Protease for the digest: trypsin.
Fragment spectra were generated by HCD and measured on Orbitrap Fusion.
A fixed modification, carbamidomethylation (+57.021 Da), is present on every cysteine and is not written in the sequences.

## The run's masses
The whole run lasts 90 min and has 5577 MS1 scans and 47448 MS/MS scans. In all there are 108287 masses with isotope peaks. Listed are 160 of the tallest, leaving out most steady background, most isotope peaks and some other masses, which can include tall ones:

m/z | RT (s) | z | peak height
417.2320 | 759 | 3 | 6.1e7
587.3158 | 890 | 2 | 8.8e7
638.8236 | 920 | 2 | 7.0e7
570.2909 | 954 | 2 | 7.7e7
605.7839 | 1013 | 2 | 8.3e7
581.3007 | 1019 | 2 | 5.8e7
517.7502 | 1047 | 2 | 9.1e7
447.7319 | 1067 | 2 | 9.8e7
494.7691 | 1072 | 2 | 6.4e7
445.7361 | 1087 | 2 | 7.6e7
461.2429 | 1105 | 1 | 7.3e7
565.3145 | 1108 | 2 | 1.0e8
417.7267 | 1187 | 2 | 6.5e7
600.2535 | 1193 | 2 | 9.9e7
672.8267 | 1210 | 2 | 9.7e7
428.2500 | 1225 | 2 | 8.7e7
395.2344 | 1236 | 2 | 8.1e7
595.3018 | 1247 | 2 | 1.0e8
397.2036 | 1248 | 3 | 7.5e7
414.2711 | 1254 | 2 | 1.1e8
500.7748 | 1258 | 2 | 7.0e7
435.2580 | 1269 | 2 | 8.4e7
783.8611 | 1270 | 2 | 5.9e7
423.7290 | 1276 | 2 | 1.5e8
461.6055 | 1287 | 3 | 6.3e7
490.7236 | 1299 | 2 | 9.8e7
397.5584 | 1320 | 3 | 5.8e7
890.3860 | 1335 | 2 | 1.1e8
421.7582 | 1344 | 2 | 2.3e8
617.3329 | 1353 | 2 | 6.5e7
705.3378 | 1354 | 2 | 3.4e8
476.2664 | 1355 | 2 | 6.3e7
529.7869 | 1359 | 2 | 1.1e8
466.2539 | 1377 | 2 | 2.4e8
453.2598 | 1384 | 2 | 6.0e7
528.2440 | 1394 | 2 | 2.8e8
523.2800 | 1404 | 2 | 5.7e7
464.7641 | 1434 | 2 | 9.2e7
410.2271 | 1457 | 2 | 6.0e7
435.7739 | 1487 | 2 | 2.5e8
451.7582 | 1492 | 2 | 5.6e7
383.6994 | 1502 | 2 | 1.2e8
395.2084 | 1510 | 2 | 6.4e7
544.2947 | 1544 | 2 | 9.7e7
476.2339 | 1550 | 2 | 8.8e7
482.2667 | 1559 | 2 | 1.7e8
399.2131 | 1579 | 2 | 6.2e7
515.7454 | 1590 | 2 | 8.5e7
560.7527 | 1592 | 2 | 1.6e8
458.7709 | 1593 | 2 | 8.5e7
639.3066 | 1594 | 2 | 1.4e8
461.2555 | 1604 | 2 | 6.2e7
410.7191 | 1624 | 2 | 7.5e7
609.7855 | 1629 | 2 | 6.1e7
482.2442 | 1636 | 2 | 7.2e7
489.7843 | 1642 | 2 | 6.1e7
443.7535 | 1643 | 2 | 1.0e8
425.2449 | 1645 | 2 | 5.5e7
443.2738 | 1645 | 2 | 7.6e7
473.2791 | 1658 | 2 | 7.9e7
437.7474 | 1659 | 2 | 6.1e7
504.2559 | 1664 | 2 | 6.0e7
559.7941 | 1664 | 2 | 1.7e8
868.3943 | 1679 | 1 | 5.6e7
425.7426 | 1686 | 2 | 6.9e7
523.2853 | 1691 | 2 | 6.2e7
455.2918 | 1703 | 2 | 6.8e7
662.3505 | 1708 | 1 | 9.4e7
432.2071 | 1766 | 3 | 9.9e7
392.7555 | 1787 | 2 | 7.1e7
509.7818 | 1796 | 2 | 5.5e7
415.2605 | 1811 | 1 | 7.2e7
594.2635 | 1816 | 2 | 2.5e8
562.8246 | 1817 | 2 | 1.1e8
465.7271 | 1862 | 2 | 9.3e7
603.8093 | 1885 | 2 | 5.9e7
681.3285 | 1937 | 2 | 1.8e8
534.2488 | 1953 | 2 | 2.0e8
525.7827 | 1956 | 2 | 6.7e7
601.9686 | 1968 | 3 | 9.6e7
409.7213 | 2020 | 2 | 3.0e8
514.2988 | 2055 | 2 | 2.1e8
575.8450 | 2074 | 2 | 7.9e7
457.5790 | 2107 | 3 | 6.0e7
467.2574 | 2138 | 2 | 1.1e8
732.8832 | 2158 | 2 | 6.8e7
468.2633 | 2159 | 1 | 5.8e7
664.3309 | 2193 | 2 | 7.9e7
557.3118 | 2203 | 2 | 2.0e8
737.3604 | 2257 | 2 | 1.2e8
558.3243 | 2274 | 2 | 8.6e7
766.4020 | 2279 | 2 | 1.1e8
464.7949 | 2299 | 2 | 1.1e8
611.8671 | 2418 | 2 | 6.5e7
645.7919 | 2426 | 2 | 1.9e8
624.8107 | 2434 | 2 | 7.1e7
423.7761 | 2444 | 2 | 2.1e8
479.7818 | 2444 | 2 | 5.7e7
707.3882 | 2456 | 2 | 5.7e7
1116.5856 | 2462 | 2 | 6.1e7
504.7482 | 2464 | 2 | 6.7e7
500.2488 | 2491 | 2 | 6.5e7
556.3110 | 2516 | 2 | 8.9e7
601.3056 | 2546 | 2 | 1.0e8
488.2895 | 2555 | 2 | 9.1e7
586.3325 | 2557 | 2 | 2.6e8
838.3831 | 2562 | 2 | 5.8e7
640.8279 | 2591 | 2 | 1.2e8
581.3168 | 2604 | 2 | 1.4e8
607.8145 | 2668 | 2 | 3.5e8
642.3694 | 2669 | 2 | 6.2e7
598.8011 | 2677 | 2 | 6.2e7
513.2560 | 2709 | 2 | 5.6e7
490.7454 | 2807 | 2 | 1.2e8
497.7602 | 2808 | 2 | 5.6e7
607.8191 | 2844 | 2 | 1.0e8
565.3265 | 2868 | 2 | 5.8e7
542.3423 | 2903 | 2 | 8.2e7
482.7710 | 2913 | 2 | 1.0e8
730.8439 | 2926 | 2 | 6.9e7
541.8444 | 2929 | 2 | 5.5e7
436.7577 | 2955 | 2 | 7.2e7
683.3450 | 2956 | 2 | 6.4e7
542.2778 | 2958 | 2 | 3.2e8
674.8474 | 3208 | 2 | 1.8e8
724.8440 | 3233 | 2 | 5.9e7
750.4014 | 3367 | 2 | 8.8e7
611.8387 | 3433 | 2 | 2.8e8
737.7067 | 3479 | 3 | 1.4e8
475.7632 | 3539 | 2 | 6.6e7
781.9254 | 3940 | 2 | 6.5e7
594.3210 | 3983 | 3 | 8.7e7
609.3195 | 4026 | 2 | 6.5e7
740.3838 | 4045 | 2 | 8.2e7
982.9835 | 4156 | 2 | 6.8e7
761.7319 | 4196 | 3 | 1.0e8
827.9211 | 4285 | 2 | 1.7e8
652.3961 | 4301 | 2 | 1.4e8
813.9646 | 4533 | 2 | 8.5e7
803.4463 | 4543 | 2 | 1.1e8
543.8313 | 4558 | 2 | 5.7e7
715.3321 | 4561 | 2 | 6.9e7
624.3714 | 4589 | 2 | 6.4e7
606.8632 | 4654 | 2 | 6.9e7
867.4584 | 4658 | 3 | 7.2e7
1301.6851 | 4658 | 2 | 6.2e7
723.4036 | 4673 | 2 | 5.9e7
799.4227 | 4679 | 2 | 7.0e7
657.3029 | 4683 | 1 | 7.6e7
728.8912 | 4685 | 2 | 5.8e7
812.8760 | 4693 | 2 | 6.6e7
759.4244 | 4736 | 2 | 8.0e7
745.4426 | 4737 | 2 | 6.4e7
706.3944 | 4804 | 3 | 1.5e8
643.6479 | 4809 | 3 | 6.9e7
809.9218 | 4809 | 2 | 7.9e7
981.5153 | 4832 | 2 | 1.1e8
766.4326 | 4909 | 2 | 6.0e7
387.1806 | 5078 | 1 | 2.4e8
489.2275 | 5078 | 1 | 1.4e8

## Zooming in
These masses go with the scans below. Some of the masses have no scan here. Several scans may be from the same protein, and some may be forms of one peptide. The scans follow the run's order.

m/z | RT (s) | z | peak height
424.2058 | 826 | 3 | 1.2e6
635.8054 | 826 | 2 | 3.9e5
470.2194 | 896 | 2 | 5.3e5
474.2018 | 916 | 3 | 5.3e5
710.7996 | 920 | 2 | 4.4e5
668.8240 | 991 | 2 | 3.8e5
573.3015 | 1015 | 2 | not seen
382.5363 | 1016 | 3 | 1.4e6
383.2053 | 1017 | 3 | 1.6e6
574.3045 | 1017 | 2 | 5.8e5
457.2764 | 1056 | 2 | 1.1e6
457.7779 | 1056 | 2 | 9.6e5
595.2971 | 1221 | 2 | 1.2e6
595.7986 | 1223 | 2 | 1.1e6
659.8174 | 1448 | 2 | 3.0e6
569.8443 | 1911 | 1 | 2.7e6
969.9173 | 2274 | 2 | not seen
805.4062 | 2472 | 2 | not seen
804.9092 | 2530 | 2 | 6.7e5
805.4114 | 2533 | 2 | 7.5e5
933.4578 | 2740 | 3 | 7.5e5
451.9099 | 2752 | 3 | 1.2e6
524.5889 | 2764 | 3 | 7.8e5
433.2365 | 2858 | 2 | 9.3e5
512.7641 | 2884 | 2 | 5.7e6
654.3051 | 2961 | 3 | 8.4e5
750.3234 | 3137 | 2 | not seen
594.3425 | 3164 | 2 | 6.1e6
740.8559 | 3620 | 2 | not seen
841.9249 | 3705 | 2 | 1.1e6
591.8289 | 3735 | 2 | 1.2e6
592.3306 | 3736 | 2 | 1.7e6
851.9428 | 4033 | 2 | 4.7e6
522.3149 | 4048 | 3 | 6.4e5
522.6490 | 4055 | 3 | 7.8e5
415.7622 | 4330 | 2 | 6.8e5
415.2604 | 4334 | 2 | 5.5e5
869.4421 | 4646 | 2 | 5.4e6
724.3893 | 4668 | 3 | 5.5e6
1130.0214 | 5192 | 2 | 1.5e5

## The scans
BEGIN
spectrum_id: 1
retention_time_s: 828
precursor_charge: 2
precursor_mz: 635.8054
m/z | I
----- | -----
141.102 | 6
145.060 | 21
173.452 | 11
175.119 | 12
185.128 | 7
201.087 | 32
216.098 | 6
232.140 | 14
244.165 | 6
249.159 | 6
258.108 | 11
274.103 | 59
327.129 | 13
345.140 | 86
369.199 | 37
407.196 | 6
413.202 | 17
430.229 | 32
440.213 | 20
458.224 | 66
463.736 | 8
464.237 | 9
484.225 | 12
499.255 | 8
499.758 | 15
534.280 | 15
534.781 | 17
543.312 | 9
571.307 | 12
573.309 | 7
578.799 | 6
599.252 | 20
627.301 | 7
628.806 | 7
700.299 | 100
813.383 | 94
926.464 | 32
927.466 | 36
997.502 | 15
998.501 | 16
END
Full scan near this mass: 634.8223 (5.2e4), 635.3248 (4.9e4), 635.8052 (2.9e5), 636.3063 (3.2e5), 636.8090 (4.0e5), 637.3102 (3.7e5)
Top candidate: SGEALITDDHGR
Chance of being right: 0.99
Peak assignments: y_6 (700.299); y_7 (813.383); b_4 (345.140); b_5 (458.224); b_3 (274.103); y_3 (369.199); y_8 isotope (927.466); a_5 (430.229); y_8 (926.464); internal-EA (201.087); b_2 (145.060); b_5-H2O (440.213); y_5 (599.252); y_9 isotope (998.501); y_9 (997.502); y_2 (232.140); b_4-H2O (327.129); b_6 (571.307); y_1 (175.119); y_4 (484.225); internal-GEA (258.108); a_6 (543.312); y_9++ (499.255); y_8++ (463.736); internal-AL (185.128); y_7++ (407.196)

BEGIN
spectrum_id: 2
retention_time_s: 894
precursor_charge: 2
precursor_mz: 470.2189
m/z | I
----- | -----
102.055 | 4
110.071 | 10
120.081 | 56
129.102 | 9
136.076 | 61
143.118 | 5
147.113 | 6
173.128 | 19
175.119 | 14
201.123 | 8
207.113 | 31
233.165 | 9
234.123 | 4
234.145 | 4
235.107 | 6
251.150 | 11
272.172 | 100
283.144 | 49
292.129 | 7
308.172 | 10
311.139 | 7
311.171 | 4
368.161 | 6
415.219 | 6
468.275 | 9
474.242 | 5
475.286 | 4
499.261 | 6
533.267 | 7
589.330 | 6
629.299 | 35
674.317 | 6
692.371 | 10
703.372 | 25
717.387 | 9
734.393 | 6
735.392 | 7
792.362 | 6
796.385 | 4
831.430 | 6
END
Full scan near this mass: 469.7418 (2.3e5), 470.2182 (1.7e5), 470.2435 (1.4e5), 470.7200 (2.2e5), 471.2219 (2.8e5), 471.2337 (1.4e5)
Top candidate: FYGANDPR
Chance of being right: 0.98
Peak assignments: y_2 (272.172); imm Y (136.076); imm F (120.081); a_2 (283.144); y_6 (629.299); y_1 (175.119); internal-YGA (292.129); b_2 (311.139); y_7 (792.362); b_3 (368.161)

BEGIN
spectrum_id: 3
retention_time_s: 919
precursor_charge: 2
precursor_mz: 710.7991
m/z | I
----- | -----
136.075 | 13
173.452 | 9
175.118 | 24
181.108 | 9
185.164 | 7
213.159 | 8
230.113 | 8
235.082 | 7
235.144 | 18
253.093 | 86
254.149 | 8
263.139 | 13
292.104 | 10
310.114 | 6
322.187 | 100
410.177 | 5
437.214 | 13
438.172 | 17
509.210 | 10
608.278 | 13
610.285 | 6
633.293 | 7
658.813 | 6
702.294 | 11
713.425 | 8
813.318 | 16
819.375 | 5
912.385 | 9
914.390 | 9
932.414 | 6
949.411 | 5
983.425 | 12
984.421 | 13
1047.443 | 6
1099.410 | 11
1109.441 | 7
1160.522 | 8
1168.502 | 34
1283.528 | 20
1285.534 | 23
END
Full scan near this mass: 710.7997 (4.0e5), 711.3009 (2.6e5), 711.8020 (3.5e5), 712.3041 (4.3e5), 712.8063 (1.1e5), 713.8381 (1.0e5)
Top candidate: HDGQAVTCDDFR
Chance of being right: 0.99
Peak assignments: y_2 (322.187); b_2 (253.093); y_10 (1168.502); y_1 (175.118); y_11 (1283.528); b_4 (438.172); y_6 (813.318); b_6 (608.278); y_8 isotope (984.421); y_3 (437.214); y_8 (983.425); b_10 (1099.410); b_5 (509.210); b_3-H2O (292.104); y_7 (912.385); b_2-H2O (235.082); b_3 (310.114); a_4 (410.177)

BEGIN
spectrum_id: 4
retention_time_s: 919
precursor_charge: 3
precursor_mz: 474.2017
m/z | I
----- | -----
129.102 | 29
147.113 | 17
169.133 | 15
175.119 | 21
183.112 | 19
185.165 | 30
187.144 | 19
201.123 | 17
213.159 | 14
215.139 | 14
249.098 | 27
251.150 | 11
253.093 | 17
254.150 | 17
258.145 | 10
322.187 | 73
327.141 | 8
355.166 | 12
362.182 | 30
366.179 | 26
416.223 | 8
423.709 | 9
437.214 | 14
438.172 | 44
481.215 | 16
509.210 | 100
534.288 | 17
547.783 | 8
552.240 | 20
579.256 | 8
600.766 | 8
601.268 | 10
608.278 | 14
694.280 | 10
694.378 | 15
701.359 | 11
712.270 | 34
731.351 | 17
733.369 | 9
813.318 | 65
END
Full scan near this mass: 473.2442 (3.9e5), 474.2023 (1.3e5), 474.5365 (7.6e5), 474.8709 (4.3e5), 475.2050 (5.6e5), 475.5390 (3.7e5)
Same neutral mass as scan 3, at another charge and at about the same time. Recurring here: that scan's b_2, b_4, b_5, b_6, y_1, y_2, y_3 and y_6.
Top candidate: HDGQAVTCDDFR
Chance of being right: 0.99
Peak assignments: b_5 (509.210); y_2 (322.187); y_6 (813.318); b_4 (438.172); y_5 (712.270); y_1 (175.119); y_4 (552.240); internal-VT-H2O (183.112); b_2 (253.093); internal-VT (201.123); a_5 (481.215); b_6 (608.278); y_3 (437.214); b_7++ (355.166)

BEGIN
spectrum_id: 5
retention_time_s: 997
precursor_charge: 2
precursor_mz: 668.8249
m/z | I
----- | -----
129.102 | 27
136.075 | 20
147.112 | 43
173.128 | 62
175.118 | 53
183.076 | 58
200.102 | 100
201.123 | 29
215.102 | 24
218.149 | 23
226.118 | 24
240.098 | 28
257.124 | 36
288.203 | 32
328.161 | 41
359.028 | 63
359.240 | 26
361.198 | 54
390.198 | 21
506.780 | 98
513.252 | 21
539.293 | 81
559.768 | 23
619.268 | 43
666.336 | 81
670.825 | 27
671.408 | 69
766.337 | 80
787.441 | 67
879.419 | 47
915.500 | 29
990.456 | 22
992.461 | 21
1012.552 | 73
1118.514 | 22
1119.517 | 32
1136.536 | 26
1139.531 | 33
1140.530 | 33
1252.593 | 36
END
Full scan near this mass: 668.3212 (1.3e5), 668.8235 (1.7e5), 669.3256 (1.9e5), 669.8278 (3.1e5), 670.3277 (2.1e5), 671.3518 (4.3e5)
Top candidate: AQQQIFNDNEK at M+2
Chance of being right: 0.99
Peak assignments: b_2 (200.102); y_6 (766.337); b_2-NH3 (183.076); y_7 (879.419); y_5 (619.268); y_1 (147.112); b_3 (328.161); y_9-NH3 isotope (1119.517); y_1-H2O (129.102); y_9-NH3 (1118.514); y_8-NH3 (990.456); y_3 (390.198)

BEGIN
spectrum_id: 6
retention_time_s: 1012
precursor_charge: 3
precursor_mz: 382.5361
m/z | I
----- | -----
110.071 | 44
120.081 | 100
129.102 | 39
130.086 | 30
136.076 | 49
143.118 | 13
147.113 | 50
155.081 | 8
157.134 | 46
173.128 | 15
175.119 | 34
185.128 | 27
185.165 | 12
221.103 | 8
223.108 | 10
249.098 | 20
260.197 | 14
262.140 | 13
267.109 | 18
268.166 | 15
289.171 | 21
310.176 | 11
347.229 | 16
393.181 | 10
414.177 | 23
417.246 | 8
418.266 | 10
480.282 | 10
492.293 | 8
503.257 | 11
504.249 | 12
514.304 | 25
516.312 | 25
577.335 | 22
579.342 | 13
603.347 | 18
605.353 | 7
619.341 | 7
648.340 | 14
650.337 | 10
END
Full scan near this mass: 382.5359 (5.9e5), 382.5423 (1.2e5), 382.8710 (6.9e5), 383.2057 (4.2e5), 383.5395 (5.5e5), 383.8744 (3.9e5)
Top candidate: FEHLSNASIK
Chance of being right: 0.99
Peak assignments: imm F (120.081); y_1 (147.113); imm H (110.071); y_1-H2O (129.102); y_1-NH3 (130.086); b_3 (414.177); y_3 (347.229); y_2 (260.197); y_6++ (310.176); y_4 (418.266); y_6 (619.341)

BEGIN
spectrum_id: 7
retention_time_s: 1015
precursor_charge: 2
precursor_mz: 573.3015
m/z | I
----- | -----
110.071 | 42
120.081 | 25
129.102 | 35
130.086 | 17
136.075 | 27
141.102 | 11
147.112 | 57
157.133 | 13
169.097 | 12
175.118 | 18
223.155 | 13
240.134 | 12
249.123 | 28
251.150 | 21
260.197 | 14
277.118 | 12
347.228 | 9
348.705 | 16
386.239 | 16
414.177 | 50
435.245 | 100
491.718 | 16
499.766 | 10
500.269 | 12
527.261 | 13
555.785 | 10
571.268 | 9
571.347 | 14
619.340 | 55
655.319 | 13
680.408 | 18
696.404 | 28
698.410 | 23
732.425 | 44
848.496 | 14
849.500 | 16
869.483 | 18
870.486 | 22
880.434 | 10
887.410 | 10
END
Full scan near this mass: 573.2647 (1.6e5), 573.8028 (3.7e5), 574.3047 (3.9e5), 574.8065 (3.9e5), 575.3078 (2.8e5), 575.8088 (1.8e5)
Same neutral mass as scan 6, in a different charge state and at about the same time. The peaks in common include scan 6's b_3, y_1, y_2, y_3 and y_6.
Top candidate: FEHLSNASIK
Chance of being right: 0.99
Peak assignments: y_8++ (435.245); y_1 (147.112); y_6 (619.340); b_3 (414.177); y_7 (732.425); imm H (110.071); y_1-H2O (129.102); a_2 (249.123); imm F (120.081); internal-HL (251.150); y_8 (869.483); y_1-NH3 (130.086); y_2 (260.197); b_4 (527.261); internal-HL-CO (223.155); y_9++ isotope (500.269); b_2 (277.118); y_9++ (499.766); y_3 (347.228)

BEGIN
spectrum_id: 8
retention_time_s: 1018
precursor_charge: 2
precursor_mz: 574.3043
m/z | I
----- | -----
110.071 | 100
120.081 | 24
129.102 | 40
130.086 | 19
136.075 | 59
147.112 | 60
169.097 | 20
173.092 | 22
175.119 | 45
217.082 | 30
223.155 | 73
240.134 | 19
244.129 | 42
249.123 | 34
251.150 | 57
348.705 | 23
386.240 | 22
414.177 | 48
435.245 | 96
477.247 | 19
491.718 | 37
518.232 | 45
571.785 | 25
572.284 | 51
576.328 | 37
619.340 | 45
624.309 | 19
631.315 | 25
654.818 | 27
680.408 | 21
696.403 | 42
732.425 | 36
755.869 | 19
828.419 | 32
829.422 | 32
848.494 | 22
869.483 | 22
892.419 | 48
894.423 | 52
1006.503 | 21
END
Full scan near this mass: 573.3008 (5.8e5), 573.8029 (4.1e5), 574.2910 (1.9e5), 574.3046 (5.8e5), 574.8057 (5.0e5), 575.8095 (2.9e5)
Top candidate: FEHLSNASIK at M+2
Chance of being right: 0.85
Peak assignments: imm H (110.071); y_8++ (435.245); y_1 (147.112); b_3 (414.177); y_6 (619.340); y_1-H2O (129.102); y_7 (732.425); a_2 (249.123); imm F (120.081); y_8 (869.483); y_1-NH3 (130.086)

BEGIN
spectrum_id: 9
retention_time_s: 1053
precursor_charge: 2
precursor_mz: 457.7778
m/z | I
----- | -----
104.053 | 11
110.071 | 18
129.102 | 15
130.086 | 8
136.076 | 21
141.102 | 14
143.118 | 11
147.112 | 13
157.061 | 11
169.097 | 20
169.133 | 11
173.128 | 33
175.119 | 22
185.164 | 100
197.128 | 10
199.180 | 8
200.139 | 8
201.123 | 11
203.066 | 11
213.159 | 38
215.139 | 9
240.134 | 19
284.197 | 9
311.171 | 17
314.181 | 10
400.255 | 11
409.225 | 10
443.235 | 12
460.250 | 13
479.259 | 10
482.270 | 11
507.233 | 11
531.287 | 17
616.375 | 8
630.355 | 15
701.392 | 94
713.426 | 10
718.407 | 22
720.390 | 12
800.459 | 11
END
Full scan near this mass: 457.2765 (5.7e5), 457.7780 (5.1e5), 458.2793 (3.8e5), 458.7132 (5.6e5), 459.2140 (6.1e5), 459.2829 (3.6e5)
Top candidate: IVAVEQVR at M+1
Chance of being right: 0.99
Peak assignments: a_2 (185.164); y_6 (701.392); b_2 (213.159); y_1 (175.119); y_4 (531.287); y_5 (630.355); y_7 (800.459); b_3 (284.197)

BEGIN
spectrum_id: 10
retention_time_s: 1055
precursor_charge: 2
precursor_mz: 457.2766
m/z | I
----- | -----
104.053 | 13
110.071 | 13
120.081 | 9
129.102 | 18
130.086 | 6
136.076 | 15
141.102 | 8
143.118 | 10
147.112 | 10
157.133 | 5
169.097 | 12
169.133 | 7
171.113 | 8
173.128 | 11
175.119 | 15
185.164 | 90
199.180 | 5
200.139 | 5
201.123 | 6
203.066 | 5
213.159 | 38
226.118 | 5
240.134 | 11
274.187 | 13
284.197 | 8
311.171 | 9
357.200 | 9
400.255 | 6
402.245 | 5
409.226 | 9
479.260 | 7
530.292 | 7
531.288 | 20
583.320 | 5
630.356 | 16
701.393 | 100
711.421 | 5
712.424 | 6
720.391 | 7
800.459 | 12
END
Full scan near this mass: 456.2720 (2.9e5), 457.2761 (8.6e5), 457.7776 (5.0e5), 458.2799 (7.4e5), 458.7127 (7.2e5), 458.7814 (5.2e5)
Top candidate: IVAVEQVR
Chance of being right: 0.99
Peak assignments: y_6 (701.393); a_2 (185.164); b_2 (213.159); y_4 (531.288); y_5 (630.356); y_1 (175.119); y_2 (274.187); y_7 (800.459); internal-VA-CO (143.118); b_3 (284.197); internal-VA (171.113); y_3 (402.245)

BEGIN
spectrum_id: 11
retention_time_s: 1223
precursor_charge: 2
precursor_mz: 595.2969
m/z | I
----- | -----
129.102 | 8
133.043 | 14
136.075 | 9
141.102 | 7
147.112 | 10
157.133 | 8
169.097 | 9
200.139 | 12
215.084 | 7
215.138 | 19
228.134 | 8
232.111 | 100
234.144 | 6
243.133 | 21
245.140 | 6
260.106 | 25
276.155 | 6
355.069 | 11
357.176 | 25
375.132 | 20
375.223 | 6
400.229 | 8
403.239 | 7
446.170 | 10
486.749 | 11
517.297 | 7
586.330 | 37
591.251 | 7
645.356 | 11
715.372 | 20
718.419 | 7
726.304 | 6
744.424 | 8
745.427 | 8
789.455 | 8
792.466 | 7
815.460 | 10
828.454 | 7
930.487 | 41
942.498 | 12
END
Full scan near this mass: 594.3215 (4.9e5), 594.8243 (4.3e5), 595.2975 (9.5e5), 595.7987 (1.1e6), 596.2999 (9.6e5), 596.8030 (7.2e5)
Top candidate: CVDAVQAAVEK
Chance of being right: 0.99
Peak assignments: a_2 (232.111); y_9 (930.487); b_2 (260.106); b_3 (375.132); a_1 (133.043); internal-VQ-CO (200.139); y_6 (645.356); y_1 (147.112); b_4 (446.170); y_8 (815.460); y_1-H2O (129.102); internal-VQ (228.134); y_7 (744.424); y_5 (517.297); y_3 (375.223); y_2 (276.155)

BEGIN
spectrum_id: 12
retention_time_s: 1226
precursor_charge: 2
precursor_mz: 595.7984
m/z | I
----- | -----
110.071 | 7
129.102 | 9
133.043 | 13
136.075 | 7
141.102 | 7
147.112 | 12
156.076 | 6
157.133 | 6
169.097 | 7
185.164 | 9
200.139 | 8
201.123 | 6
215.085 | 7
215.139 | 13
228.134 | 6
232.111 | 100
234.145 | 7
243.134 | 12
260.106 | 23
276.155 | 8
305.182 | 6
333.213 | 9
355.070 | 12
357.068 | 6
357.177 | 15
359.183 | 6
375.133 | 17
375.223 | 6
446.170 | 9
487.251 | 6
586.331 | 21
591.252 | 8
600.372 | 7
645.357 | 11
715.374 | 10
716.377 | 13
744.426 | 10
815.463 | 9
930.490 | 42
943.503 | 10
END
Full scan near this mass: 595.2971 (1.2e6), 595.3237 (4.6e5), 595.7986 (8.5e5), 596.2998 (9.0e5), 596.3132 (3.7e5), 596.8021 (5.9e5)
Top candidate: CVDAVQAAVEK at M+1
Chance of being right: 0.99
Peak assignments: a_2 (232.111); y_9 (930.490); b_2 (260.106); b_3 (375.133); a_1 (133.043); y_1 (147.112); y_6 (645.357); y_7 (744.426); y_1-H2O (129.102); y_8 (815.463); b_4 (446.170); internal-VQ-CO (200.139); y_2 (276.155); y_3 (375.223); internal-VQ (228.134)

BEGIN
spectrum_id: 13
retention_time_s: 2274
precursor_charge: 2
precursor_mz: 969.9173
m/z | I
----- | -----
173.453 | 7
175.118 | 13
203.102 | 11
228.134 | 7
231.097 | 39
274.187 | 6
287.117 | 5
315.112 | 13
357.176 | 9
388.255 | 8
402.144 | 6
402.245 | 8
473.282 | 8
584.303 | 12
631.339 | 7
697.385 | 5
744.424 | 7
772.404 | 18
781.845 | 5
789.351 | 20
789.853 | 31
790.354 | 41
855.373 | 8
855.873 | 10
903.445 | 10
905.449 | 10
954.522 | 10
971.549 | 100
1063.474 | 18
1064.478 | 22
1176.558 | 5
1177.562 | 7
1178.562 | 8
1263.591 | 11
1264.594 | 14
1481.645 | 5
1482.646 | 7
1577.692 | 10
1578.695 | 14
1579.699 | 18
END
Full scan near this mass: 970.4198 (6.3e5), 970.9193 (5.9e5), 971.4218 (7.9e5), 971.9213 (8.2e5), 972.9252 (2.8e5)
Top candidate: TEMPGCSLCMGNQAQVR
Chance of being right: 0.99
Peak assignments: y_14++ 2nd isotope (790.354); b_2 (231.097); y_14++ isotope (789.853); y_9 isotope (1064.478); y_14++ (789.351); y_14 2nd isotope (1579.699); y_9 (1063.474); y_7 (772.404); y_14 isotope (1578.695); y_11 isotope (1264.594); y_1 (175.118); internal-PGC (315.112); a_2 (203.102); y_11 (1263.591); y_8 (903.445); y_14 (1577.692); y_4 (473.282); y_10 2nd isotope (1178.562); y_3 (402.245); y_10 isotope (1177.562); y_2 (274.187); internal-PGCS (402.144); y_10 (1176.558)

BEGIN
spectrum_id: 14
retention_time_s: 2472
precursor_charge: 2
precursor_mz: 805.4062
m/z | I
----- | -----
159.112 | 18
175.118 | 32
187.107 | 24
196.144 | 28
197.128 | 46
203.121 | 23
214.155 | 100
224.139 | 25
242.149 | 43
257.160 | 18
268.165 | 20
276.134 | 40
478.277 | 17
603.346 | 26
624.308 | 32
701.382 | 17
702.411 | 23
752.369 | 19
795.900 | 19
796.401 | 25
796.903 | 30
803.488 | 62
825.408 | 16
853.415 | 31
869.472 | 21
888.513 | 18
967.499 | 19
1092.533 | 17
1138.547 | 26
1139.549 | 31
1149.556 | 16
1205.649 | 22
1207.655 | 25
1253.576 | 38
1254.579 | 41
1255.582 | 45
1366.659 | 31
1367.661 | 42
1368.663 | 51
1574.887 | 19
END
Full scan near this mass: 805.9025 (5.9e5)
Top candidate: FQIEHQIESAYSR at M+2
Chance of being right: 0.30
Peak assignments: b_2 (276.134); y_1 (175.118); y_7 (825.408)

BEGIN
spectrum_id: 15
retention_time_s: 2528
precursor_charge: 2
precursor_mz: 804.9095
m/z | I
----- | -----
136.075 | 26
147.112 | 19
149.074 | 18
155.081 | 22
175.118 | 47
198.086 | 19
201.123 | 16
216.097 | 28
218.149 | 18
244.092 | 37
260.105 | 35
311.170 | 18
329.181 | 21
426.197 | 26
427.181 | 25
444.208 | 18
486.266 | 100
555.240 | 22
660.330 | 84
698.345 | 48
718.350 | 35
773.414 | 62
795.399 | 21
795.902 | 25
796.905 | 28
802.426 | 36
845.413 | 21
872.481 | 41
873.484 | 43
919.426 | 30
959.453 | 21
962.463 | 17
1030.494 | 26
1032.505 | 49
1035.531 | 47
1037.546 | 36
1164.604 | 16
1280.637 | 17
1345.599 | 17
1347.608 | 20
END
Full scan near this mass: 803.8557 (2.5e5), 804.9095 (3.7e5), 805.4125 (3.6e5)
Top candidate: QSLDQYVIGQEQAK at M+2
Chance of being right: 0.99
Peak assignments: y_6 (660.330); y_7 (773.414); y_8 isotope (873.484); y_8 (872.481); internal-DQ (244.092); b_2 (216.097); imm Y (136.075); b_4-H2O (426.197); b_4-NH3 (427.181); b_5-NH3 (555.240); b_3 (329.181); y_1 (147.112); b_2-H2O (198.086); y_2 (218.149); b_3-H2O (311.170); b_4 (444.208); y_2-NH3 (201.123)

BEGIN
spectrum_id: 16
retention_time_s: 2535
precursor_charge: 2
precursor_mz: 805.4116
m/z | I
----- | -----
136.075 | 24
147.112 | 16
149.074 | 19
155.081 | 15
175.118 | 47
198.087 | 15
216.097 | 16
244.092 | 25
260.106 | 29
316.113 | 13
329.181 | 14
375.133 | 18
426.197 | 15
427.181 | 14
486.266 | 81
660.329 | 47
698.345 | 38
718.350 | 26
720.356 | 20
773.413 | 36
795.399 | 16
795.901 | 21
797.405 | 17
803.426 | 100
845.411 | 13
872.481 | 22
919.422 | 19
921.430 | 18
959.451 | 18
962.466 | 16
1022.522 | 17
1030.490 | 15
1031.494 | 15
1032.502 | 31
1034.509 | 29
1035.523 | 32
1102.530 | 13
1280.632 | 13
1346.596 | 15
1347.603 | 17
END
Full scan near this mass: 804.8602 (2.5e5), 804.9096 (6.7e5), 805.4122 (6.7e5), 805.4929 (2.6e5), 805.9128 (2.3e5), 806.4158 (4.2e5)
Top candidate: QSLDQYVIGQEQAK at M+3
Chance of being right: 0.90
Peak assignments: y_6 (660.329); y_7 (773.413); imm Y (136.075); y_8 (872.481); parent-NH3++ isotope (795.901); y_1 (147.112); b_2 (216.097); parent-NH3++ (795.399); b_4-H2O (426.197); b_2-H2O (198.087); b_4-NH3 (427.181); b_3 (329.181)

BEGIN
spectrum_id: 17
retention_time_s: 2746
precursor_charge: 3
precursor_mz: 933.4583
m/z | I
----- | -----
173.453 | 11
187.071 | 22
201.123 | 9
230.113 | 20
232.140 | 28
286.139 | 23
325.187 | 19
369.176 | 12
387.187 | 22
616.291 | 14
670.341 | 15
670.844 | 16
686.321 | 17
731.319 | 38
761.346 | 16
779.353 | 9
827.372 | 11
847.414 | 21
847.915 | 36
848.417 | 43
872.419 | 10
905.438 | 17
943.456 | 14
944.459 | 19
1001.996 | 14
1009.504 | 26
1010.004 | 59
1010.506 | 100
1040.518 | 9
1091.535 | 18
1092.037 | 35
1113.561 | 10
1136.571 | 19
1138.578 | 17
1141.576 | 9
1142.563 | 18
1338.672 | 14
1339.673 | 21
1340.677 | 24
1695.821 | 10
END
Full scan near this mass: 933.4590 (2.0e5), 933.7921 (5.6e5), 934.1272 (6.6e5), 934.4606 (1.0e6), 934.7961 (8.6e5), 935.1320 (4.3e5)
Top candidate: GEVTQTYPLNPNGSPQGIASVTTHDGR at M+2
Chance of being right: 0.95
Peak assignments: y_20++ 2nd isotope (1010.506); y_20++ isotope (1010.004); y_17++ 2nd isotope (848.417); y_17++ isotope (847.915); y_2 (232.140); y_20++ (1009.504); y_13 2nd isotope (1340.677); b_3 (286.139); b_2 (187.071); b_4 (387.187); y_13 isotope (1339.673); y_17++ (847.414); internal-PLN (325.187); y_9 isotope (944.459); y_6 (686.321); b_7-H2O (761.346); y_13 (1338.672); y_9 (943.456); b_6 (616.291); b_4-H2O (369.176); y_11 (1113.561); y_8 (872.419); b_7 (779.353)

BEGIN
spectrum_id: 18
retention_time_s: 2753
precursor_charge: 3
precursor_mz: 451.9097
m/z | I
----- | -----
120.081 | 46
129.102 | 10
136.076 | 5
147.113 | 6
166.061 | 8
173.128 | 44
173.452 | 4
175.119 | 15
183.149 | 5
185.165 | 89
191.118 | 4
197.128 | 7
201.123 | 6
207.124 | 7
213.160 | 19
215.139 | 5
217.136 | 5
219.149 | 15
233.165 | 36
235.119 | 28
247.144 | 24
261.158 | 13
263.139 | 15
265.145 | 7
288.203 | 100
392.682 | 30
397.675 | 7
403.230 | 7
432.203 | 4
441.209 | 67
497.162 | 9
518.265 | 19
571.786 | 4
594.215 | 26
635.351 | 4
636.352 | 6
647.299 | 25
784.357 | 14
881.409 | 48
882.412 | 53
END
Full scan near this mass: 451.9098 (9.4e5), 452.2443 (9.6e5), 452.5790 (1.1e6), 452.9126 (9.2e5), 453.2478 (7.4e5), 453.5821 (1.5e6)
Top candidate: IVFLPHEDDLR
Chance of being right: 0.99
Peak assignments: y_2 (288.203); a_2 (185.165); y_7++ (441.209); y_7 isotope (882.412); y_7 (881.409); imm F (120.081); internal-FL-CO (233.165); y_6++ (392.682); internal-PH (235.119); internal-PHEDD (594.215); y_5 (647.299); internal-VF (247.144); b_2 (213.160); y_1 (175.119); internal-VF-CO (219.149); y_6 (784.357); internal-FL (261.158); internal-HEDD (497.162); internal-PH-CO (207.124); y_3 (403.230); y_7-H2O++ (432.203)

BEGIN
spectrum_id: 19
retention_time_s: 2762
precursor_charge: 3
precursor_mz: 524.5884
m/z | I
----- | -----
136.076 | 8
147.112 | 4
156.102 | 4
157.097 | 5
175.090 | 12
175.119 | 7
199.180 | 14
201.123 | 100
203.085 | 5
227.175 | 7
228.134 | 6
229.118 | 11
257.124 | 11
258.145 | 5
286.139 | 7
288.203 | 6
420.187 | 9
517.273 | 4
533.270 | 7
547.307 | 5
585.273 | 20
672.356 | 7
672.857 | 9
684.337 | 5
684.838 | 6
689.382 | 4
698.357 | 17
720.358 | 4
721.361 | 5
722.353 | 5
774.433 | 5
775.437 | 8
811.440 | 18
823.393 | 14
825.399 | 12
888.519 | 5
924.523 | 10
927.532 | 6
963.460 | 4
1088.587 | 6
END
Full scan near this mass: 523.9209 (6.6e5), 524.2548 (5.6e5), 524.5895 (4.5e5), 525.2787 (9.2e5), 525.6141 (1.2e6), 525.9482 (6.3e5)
Top candidate: MASVAFHNFNQFR at M+3
Chance of being right: 0.45
Peak assignments: a_2 (175.090); y_6 (825.399); y_1 (175.119); b_2 (203.085)

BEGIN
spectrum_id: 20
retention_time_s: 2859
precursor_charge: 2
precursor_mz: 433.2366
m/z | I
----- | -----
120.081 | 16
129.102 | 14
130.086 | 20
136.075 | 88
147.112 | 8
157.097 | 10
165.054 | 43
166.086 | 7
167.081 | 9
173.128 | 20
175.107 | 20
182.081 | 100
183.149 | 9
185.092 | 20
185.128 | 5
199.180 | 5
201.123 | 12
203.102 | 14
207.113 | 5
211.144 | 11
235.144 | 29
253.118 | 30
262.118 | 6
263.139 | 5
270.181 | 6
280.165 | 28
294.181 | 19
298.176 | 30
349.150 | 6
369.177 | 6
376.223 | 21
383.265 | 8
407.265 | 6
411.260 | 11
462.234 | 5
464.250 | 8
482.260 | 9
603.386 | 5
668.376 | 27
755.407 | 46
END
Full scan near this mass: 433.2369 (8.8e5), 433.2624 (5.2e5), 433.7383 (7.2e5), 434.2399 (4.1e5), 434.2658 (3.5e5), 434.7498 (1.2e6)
Top candidate: TTPSIIAY
Chance of being right: 0.35
Peak assignments: y_1 (182.081); imm Y (136.075); y_2 (253.118); internal-PSI (298.176); internal-PSI-H2O (280.165); b_2-H2O (185.092); a_2 (175.107); b_2 (203.102); internal-PSII (411.260); b_5-H2O (482.260); b_4-H2O (369.177)

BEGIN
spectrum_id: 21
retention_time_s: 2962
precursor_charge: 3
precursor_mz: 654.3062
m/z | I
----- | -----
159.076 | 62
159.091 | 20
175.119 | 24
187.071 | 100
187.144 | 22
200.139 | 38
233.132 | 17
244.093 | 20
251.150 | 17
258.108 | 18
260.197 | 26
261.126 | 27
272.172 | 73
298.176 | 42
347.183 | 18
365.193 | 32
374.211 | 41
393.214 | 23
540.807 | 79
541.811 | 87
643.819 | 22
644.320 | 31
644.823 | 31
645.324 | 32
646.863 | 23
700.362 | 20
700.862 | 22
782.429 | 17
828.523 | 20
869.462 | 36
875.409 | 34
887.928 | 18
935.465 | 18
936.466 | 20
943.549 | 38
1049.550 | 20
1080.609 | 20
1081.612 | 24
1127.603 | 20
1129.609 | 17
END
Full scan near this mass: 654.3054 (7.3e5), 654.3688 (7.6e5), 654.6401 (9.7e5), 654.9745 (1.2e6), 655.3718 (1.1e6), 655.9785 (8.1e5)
Top candidate: GEADGMICGTVSNTAAHLR at M+1
Chance of being right: 0.90
Peak assignments: b_2 (187.071); a_2 (159.076); y_8 (869.462); y_12++ 3rd isotope (645.324); y_12++ 2nd isotope (644.823); y_12++ isotope (644.320); y_1 (175.119); y_13++ isotope (700.862); y_12++ (643.819); internal-ADG (244.093); y_13++ (700.362); b_3 (258.108); y_7 (782.429)

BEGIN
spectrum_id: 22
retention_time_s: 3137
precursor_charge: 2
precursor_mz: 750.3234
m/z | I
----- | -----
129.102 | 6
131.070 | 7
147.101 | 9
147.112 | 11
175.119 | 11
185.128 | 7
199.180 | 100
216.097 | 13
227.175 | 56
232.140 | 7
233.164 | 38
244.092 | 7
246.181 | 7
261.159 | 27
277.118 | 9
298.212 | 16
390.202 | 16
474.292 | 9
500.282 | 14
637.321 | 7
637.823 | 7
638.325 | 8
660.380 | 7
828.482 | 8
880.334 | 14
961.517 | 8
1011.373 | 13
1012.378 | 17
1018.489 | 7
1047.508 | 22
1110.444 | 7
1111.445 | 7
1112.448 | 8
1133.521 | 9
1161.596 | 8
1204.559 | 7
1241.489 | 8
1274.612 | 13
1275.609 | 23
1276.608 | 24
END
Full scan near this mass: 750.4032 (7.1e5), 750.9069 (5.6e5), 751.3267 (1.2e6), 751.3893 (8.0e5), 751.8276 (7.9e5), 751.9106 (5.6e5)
Top candidate: LFEVMGDDAEMDK
Chance of being right: 0.90
Peak assignments: a_2 (233.164); b_2 (261.159); y_9 isotope (1012.378); b_3 (390.202); y_8 (880.334); y_9 (1011.373); y_1 (147.112); y_10 2nd isotope (1112.448); y_10 isotope (1111.445); y_10 (1110.444); y_1-H2O (129.102)

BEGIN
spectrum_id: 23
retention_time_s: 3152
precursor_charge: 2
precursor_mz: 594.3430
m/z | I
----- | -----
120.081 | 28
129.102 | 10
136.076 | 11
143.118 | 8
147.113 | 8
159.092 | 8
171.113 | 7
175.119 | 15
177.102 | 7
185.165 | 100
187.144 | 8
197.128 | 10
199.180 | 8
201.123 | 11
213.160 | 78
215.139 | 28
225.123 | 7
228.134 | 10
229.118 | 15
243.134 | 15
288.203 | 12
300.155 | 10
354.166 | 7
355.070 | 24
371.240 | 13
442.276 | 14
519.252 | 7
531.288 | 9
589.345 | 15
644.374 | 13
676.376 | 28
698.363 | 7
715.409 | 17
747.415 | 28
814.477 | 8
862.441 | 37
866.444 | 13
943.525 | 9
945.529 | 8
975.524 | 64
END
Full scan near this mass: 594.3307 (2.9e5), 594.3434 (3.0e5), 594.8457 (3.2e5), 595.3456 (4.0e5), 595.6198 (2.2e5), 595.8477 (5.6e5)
Top candidate: IVLDASFAPVR
Chance of being right: 0.99
Peak assignments: a_2 (185.165); b_2 (213.160); y_9 (975.524); y_8 (862.441); imm F (120.081); y_6 (676.376); y_7 (747.415); internal-LD (229.118); y_5 (589.345); y_1 (175.119); y_4 (442.276); y_3 (371.240); internal-LD-CO (201.123); internal-LDA (300.155); internal-PV (197.128)
Apparently also in the isolation window: ELEVALLENR (2+, m/z 593.33): b_2 (243.134); y_4 (531.288); y_5 (644.374); y_6 (715.409); y_7 (814.477); y_8 (943.525)

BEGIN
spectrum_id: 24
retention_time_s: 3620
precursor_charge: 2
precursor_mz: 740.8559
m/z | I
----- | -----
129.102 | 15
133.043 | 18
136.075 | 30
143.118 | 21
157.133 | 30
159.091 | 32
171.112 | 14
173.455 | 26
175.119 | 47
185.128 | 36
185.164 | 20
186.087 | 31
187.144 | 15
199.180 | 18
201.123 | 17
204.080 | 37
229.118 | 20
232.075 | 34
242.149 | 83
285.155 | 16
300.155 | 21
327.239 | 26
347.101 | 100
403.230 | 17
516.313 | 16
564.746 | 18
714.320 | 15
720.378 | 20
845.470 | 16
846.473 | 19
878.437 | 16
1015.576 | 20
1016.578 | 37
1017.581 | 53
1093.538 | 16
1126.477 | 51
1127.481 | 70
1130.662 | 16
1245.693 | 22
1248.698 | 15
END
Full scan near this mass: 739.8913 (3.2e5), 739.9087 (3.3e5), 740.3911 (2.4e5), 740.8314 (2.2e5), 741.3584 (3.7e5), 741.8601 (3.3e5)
Top candidate: ALGLPAEDYFNDR
Chance of being right: 0.90
Peak assignments: b_3 (242.149); y_9 isotope (1127.481); y_9 (1126.477); y_1 (175.119); b_2 (185.128); imm Y (136.075); a_2 (157.133); y_5 (714.320)

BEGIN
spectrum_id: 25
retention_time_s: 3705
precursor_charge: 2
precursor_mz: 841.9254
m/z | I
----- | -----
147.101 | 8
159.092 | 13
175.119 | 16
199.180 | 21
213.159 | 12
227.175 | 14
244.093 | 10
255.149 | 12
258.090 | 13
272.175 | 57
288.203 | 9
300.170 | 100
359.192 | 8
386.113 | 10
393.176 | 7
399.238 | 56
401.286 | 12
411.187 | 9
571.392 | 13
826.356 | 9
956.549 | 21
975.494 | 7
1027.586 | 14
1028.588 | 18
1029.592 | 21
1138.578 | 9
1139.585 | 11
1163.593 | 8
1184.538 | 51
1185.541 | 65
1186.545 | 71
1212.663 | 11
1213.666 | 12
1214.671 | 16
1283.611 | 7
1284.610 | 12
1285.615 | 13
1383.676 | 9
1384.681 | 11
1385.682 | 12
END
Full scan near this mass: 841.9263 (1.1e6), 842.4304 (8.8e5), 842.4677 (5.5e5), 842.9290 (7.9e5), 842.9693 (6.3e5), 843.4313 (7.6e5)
Top candidate: WLVVPDDAGLQEPDK at M+1
Chance of being right: 0.60
Peak assignments: b_2 (300.170); y_11 2nd isotope (1186.545); y_11 isotope (1185.541); a_2 (272.175); b_3 (399.238); y_11 (1184.538); imm W (159.092); y_12 2nd isotope (1285.615); y_12 isotope (1284.610); internal-DAG (244.093); y_3 (359.192); y_12 (1283.611)

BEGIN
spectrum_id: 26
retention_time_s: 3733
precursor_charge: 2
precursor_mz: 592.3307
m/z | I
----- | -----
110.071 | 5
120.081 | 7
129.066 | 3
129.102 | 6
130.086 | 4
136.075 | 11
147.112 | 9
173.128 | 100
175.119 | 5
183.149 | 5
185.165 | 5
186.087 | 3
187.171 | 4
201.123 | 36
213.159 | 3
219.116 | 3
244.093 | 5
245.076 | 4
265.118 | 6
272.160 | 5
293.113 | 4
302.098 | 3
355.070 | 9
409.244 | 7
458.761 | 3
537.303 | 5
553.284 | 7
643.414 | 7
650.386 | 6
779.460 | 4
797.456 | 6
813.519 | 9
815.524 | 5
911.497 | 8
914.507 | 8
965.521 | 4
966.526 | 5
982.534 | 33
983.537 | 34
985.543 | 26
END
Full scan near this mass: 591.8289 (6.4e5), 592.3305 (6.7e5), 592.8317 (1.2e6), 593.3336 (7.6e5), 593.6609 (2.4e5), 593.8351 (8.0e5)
Top candidate: TVANFLQYVK at M+1
Chance of being right: 0.99
Peak assignments: a_2 (173.128); b_2 (201.123); y_8 isotope (983.537); y_8 (982.534); imm Y (136.075); y_1 (147.112); y_7 (911.497); y_3 (409.244); imm F (120.081); y_5 (650.386); y_1-H2O (129.102); y_6 (797.456); b_3 (272.160); y_4 (537.303); y_1-NH3 (130.086); internal-AN (186.087)

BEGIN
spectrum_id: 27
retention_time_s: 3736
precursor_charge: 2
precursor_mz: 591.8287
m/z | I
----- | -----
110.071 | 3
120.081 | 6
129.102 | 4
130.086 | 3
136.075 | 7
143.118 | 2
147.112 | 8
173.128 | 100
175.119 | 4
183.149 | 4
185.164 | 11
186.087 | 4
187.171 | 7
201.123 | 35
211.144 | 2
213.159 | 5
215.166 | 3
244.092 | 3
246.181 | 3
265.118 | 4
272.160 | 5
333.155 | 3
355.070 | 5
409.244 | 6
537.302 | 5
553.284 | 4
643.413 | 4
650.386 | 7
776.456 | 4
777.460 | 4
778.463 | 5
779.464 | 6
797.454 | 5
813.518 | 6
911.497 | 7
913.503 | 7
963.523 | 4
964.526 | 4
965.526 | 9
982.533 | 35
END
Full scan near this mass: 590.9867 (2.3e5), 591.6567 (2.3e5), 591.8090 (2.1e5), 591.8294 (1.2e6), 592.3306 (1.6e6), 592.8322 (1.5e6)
Top candidate: TVANFLQYVK
Chance of being right: 0.99
Peak assignments: a_2 (173.128); b_2 (201.123); y_8 (982.533); y_1 (147.112); y_7 (911.497); y_5 (650.386); imm Y (136.075); imm F (120.081); y_3 (409.244); y_6 (797.454); b_3 (272.160); y_4 (537.302); y_1-H2O (129.102); internal-AN (186.087); y_2 (246.181); internal-ANF (333.155); y_1-NH3 (130.086)

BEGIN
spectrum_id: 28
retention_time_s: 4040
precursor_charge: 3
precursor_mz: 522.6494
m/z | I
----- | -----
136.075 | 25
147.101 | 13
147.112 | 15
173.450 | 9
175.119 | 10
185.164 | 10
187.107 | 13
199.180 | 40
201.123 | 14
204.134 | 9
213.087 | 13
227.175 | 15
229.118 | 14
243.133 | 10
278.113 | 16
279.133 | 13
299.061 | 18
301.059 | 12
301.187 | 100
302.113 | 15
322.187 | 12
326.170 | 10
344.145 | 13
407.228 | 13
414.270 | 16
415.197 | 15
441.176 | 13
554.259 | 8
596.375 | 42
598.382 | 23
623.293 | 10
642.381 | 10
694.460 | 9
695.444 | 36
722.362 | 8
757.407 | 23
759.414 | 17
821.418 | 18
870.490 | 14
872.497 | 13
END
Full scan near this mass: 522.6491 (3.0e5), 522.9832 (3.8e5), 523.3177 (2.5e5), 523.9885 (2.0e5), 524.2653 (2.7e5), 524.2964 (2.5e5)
Top candidate: KPVGTLVLDDLLPGK at M+1
Chance of being right: 0.99
Peak assignments: y_3 (301.187); b_6 (596.375); b_7 (695.444); y_7 (757.407); y_4 (414.270); y_1 (147.112); y_8 (870.490); internal-LDD (344.145); y_2-NH3 (187.107); y_6 (642.381); y_2 (204.134)

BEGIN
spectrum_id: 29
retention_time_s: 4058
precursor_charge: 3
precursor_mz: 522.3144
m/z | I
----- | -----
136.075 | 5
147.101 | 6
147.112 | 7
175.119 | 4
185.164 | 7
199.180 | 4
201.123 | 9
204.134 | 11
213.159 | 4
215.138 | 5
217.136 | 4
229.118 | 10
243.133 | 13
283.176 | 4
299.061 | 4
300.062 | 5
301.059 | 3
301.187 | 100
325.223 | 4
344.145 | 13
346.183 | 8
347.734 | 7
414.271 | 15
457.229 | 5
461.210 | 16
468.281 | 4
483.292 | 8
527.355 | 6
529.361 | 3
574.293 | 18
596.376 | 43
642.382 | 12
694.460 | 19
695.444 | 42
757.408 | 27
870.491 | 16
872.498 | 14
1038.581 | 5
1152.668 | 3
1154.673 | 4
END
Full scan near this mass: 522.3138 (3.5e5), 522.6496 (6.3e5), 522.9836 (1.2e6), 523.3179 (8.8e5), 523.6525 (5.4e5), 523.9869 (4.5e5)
Top candidate: KPVGTLVLDDLLPGK
Chance of being right: 0.99
Peak assignments: y_3 (301.187); b_6 (596.376); b_7 (695.444); y_7 (757.408); y_8 (870.491); y_4 (414.271); internal-LDD (344.145); y_6 (642.382); y_2 (204.134); internal-LD (229.118); internal-LD-CO (201.123); b_5 (483.292); y_1 (147.112); internal-LV-CO (185.164); y_5 (527.355); internal-TL (215.138); internal-LDDL (457.229); b_10 (1038.581); internal-LV (213.159); y_3-H2O (283.176); b_3 (325.223); internal-PVGTL (468.281)

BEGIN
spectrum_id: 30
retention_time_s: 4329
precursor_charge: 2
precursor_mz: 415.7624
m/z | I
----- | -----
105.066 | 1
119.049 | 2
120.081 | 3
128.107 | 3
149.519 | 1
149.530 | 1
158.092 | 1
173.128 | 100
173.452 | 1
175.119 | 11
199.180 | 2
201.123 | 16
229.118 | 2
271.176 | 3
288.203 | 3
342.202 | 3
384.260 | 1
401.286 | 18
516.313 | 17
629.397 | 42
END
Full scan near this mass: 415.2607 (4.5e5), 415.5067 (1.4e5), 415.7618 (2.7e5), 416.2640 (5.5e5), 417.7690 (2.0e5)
Top candidate: SILDLLR at M+1
Chance of being right: 0.99
Peak assignments: a_2 (173.128); y_5 (629.397); y_3 (401.286); y_4 (516.313); b_2 (201.123); y_1 (175.119); internal-ILD (342.202); y_2-NH3 (271.176); y_2 (288.203); internal-LD (229.118); y_1-NH3 (158.092); y_3-NH3 (384.260)

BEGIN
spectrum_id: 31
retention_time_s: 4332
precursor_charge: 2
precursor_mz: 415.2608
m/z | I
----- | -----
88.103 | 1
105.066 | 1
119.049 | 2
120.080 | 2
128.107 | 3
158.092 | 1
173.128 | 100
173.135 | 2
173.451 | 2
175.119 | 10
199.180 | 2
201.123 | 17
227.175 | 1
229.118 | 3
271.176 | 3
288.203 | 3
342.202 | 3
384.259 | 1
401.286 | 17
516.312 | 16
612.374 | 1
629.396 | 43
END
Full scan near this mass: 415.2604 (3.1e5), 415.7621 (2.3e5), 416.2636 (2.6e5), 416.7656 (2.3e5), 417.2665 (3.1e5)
Top candidate: SILDLLR
Chance of being right: 0.99
Peak assignments: a_2 (173.128); y_5 (629.396); y_3 (401.286); b_2 (201.123); y_4 (516.312); y_1 (175.119); internal-ILD (342.202); y_2 (288.203); internal-LD (229.118); y_2-NH3 (271.176); internal-IL-CO (199.180); y_1-NH3 (158.092); internal-IL (227.175); y_3-NH3 (384.259); y_5-NH3 (612.374)

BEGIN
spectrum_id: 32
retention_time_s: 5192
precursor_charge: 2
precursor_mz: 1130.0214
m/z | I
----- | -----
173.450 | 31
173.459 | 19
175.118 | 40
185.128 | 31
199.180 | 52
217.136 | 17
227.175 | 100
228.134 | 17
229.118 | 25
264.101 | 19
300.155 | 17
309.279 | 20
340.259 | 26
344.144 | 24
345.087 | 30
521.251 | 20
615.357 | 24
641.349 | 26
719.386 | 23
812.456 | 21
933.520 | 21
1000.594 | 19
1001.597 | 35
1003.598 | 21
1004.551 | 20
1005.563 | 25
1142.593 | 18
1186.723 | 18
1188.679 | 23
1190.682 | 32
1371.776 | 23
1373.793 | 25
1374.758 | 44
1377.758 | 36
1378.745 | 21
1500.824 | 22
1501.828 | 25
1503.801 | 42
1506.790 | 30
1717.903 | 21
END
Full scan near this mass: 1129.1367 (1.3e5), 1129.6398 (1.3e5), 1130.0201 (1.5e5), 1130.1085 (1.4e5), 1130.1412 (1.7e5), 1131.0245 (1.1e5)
Top candidate: LLEGATQVSCSGFGQVMIDNM at M+2
Chance of being right: 0.60
Peak assignments: b_2 (227.175); a_2 (199.180); b_8 (812.456); y_2 (264.101)

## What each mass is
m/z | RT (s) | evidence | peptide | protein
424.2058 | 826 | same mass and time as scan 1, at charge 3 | SGEALITDDHGR | -
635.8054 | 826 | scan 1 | SGEALITDDHGR | -
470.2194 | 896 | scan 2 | FYGANDPR | -
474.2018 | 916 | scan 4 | HDGQAVTCDDFR | -
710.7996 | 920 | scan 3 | HDGQAVTCDDFR | -
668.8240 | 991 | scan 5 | AQQQIFNDNEK at M+2 | -
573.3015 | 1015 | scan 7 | FEHLSNASIK | -
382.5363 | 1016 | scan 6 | FEHLSNASIK | -
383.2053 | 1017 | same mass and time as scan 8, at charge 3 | FEHLSNASIK at M+2 | -
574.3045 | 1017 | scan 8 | FEHLSNASIK at M+2 | -
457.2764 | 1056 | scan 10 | IVAVEQVR | -
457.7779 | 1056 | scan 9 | IVAVEQVR at M+1 | -
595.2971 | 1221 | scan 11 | CVDAVQAAVEK | -
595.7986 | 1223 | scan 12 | CVDAVQAAVEK at M+1 | -
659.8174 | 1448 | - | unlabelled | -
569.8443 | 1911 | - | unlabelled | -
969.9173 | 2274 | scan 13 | TEMPGCSLCMGNQAQVR | -
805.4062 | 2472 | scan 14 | FQIEHQIESAYSR at M+2 (only a guess) | -
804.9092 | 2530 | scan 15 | QSLDQYVIGQEQAK at M+2 | -
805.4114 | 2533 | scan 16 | QSLDQYVIGQEQAK at M+3 | -
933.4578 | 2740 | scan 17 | GEVTQTYPLNPNGSPQGIASVTTHDGR at M+2 | -
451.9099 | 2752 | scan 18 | IVFLPHEDDLR | -
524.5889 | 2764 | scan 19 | MASVAFHNFNQFR at M+3 (only a guess) | -
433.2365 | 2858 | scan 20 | TTPSIIAY (only a guess) | dnaK, if the peptide is right
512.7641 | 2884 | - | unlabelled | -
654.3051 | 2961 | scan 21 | GEADGMICGTVSNTAAHLR at M+1 | -
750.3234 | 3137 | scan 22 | LFEVMGDDAEMDK | -
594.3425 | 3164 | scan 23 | IVLDASFAPVR | -
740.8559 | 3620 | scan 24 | ALGLPAEDYFNDR | -
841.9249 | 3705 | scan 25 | WLVVPDDAGLQEPDK at M+1 (uncertain) | -
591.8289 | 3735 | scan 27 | TVANFLQYVK | -
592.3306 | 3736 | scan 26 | TVANFLQYVK at M+1 | -
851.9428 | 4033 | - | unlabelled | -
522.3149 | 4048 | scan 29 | KPVGTLVLDDLLPGK | -
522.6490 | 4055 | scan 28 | KPVGTLVLDDLLPGK at M+1 | -
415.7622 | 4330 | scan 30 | SILDLLR at M+1 | -
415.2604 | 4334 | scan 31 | SILDLLR | -
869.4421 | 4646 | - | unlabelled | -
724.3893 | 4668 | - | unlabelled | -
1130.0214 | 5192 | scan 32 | LLEGATQVSCSGFGQVMIDNM at M+2 (uncertain) | -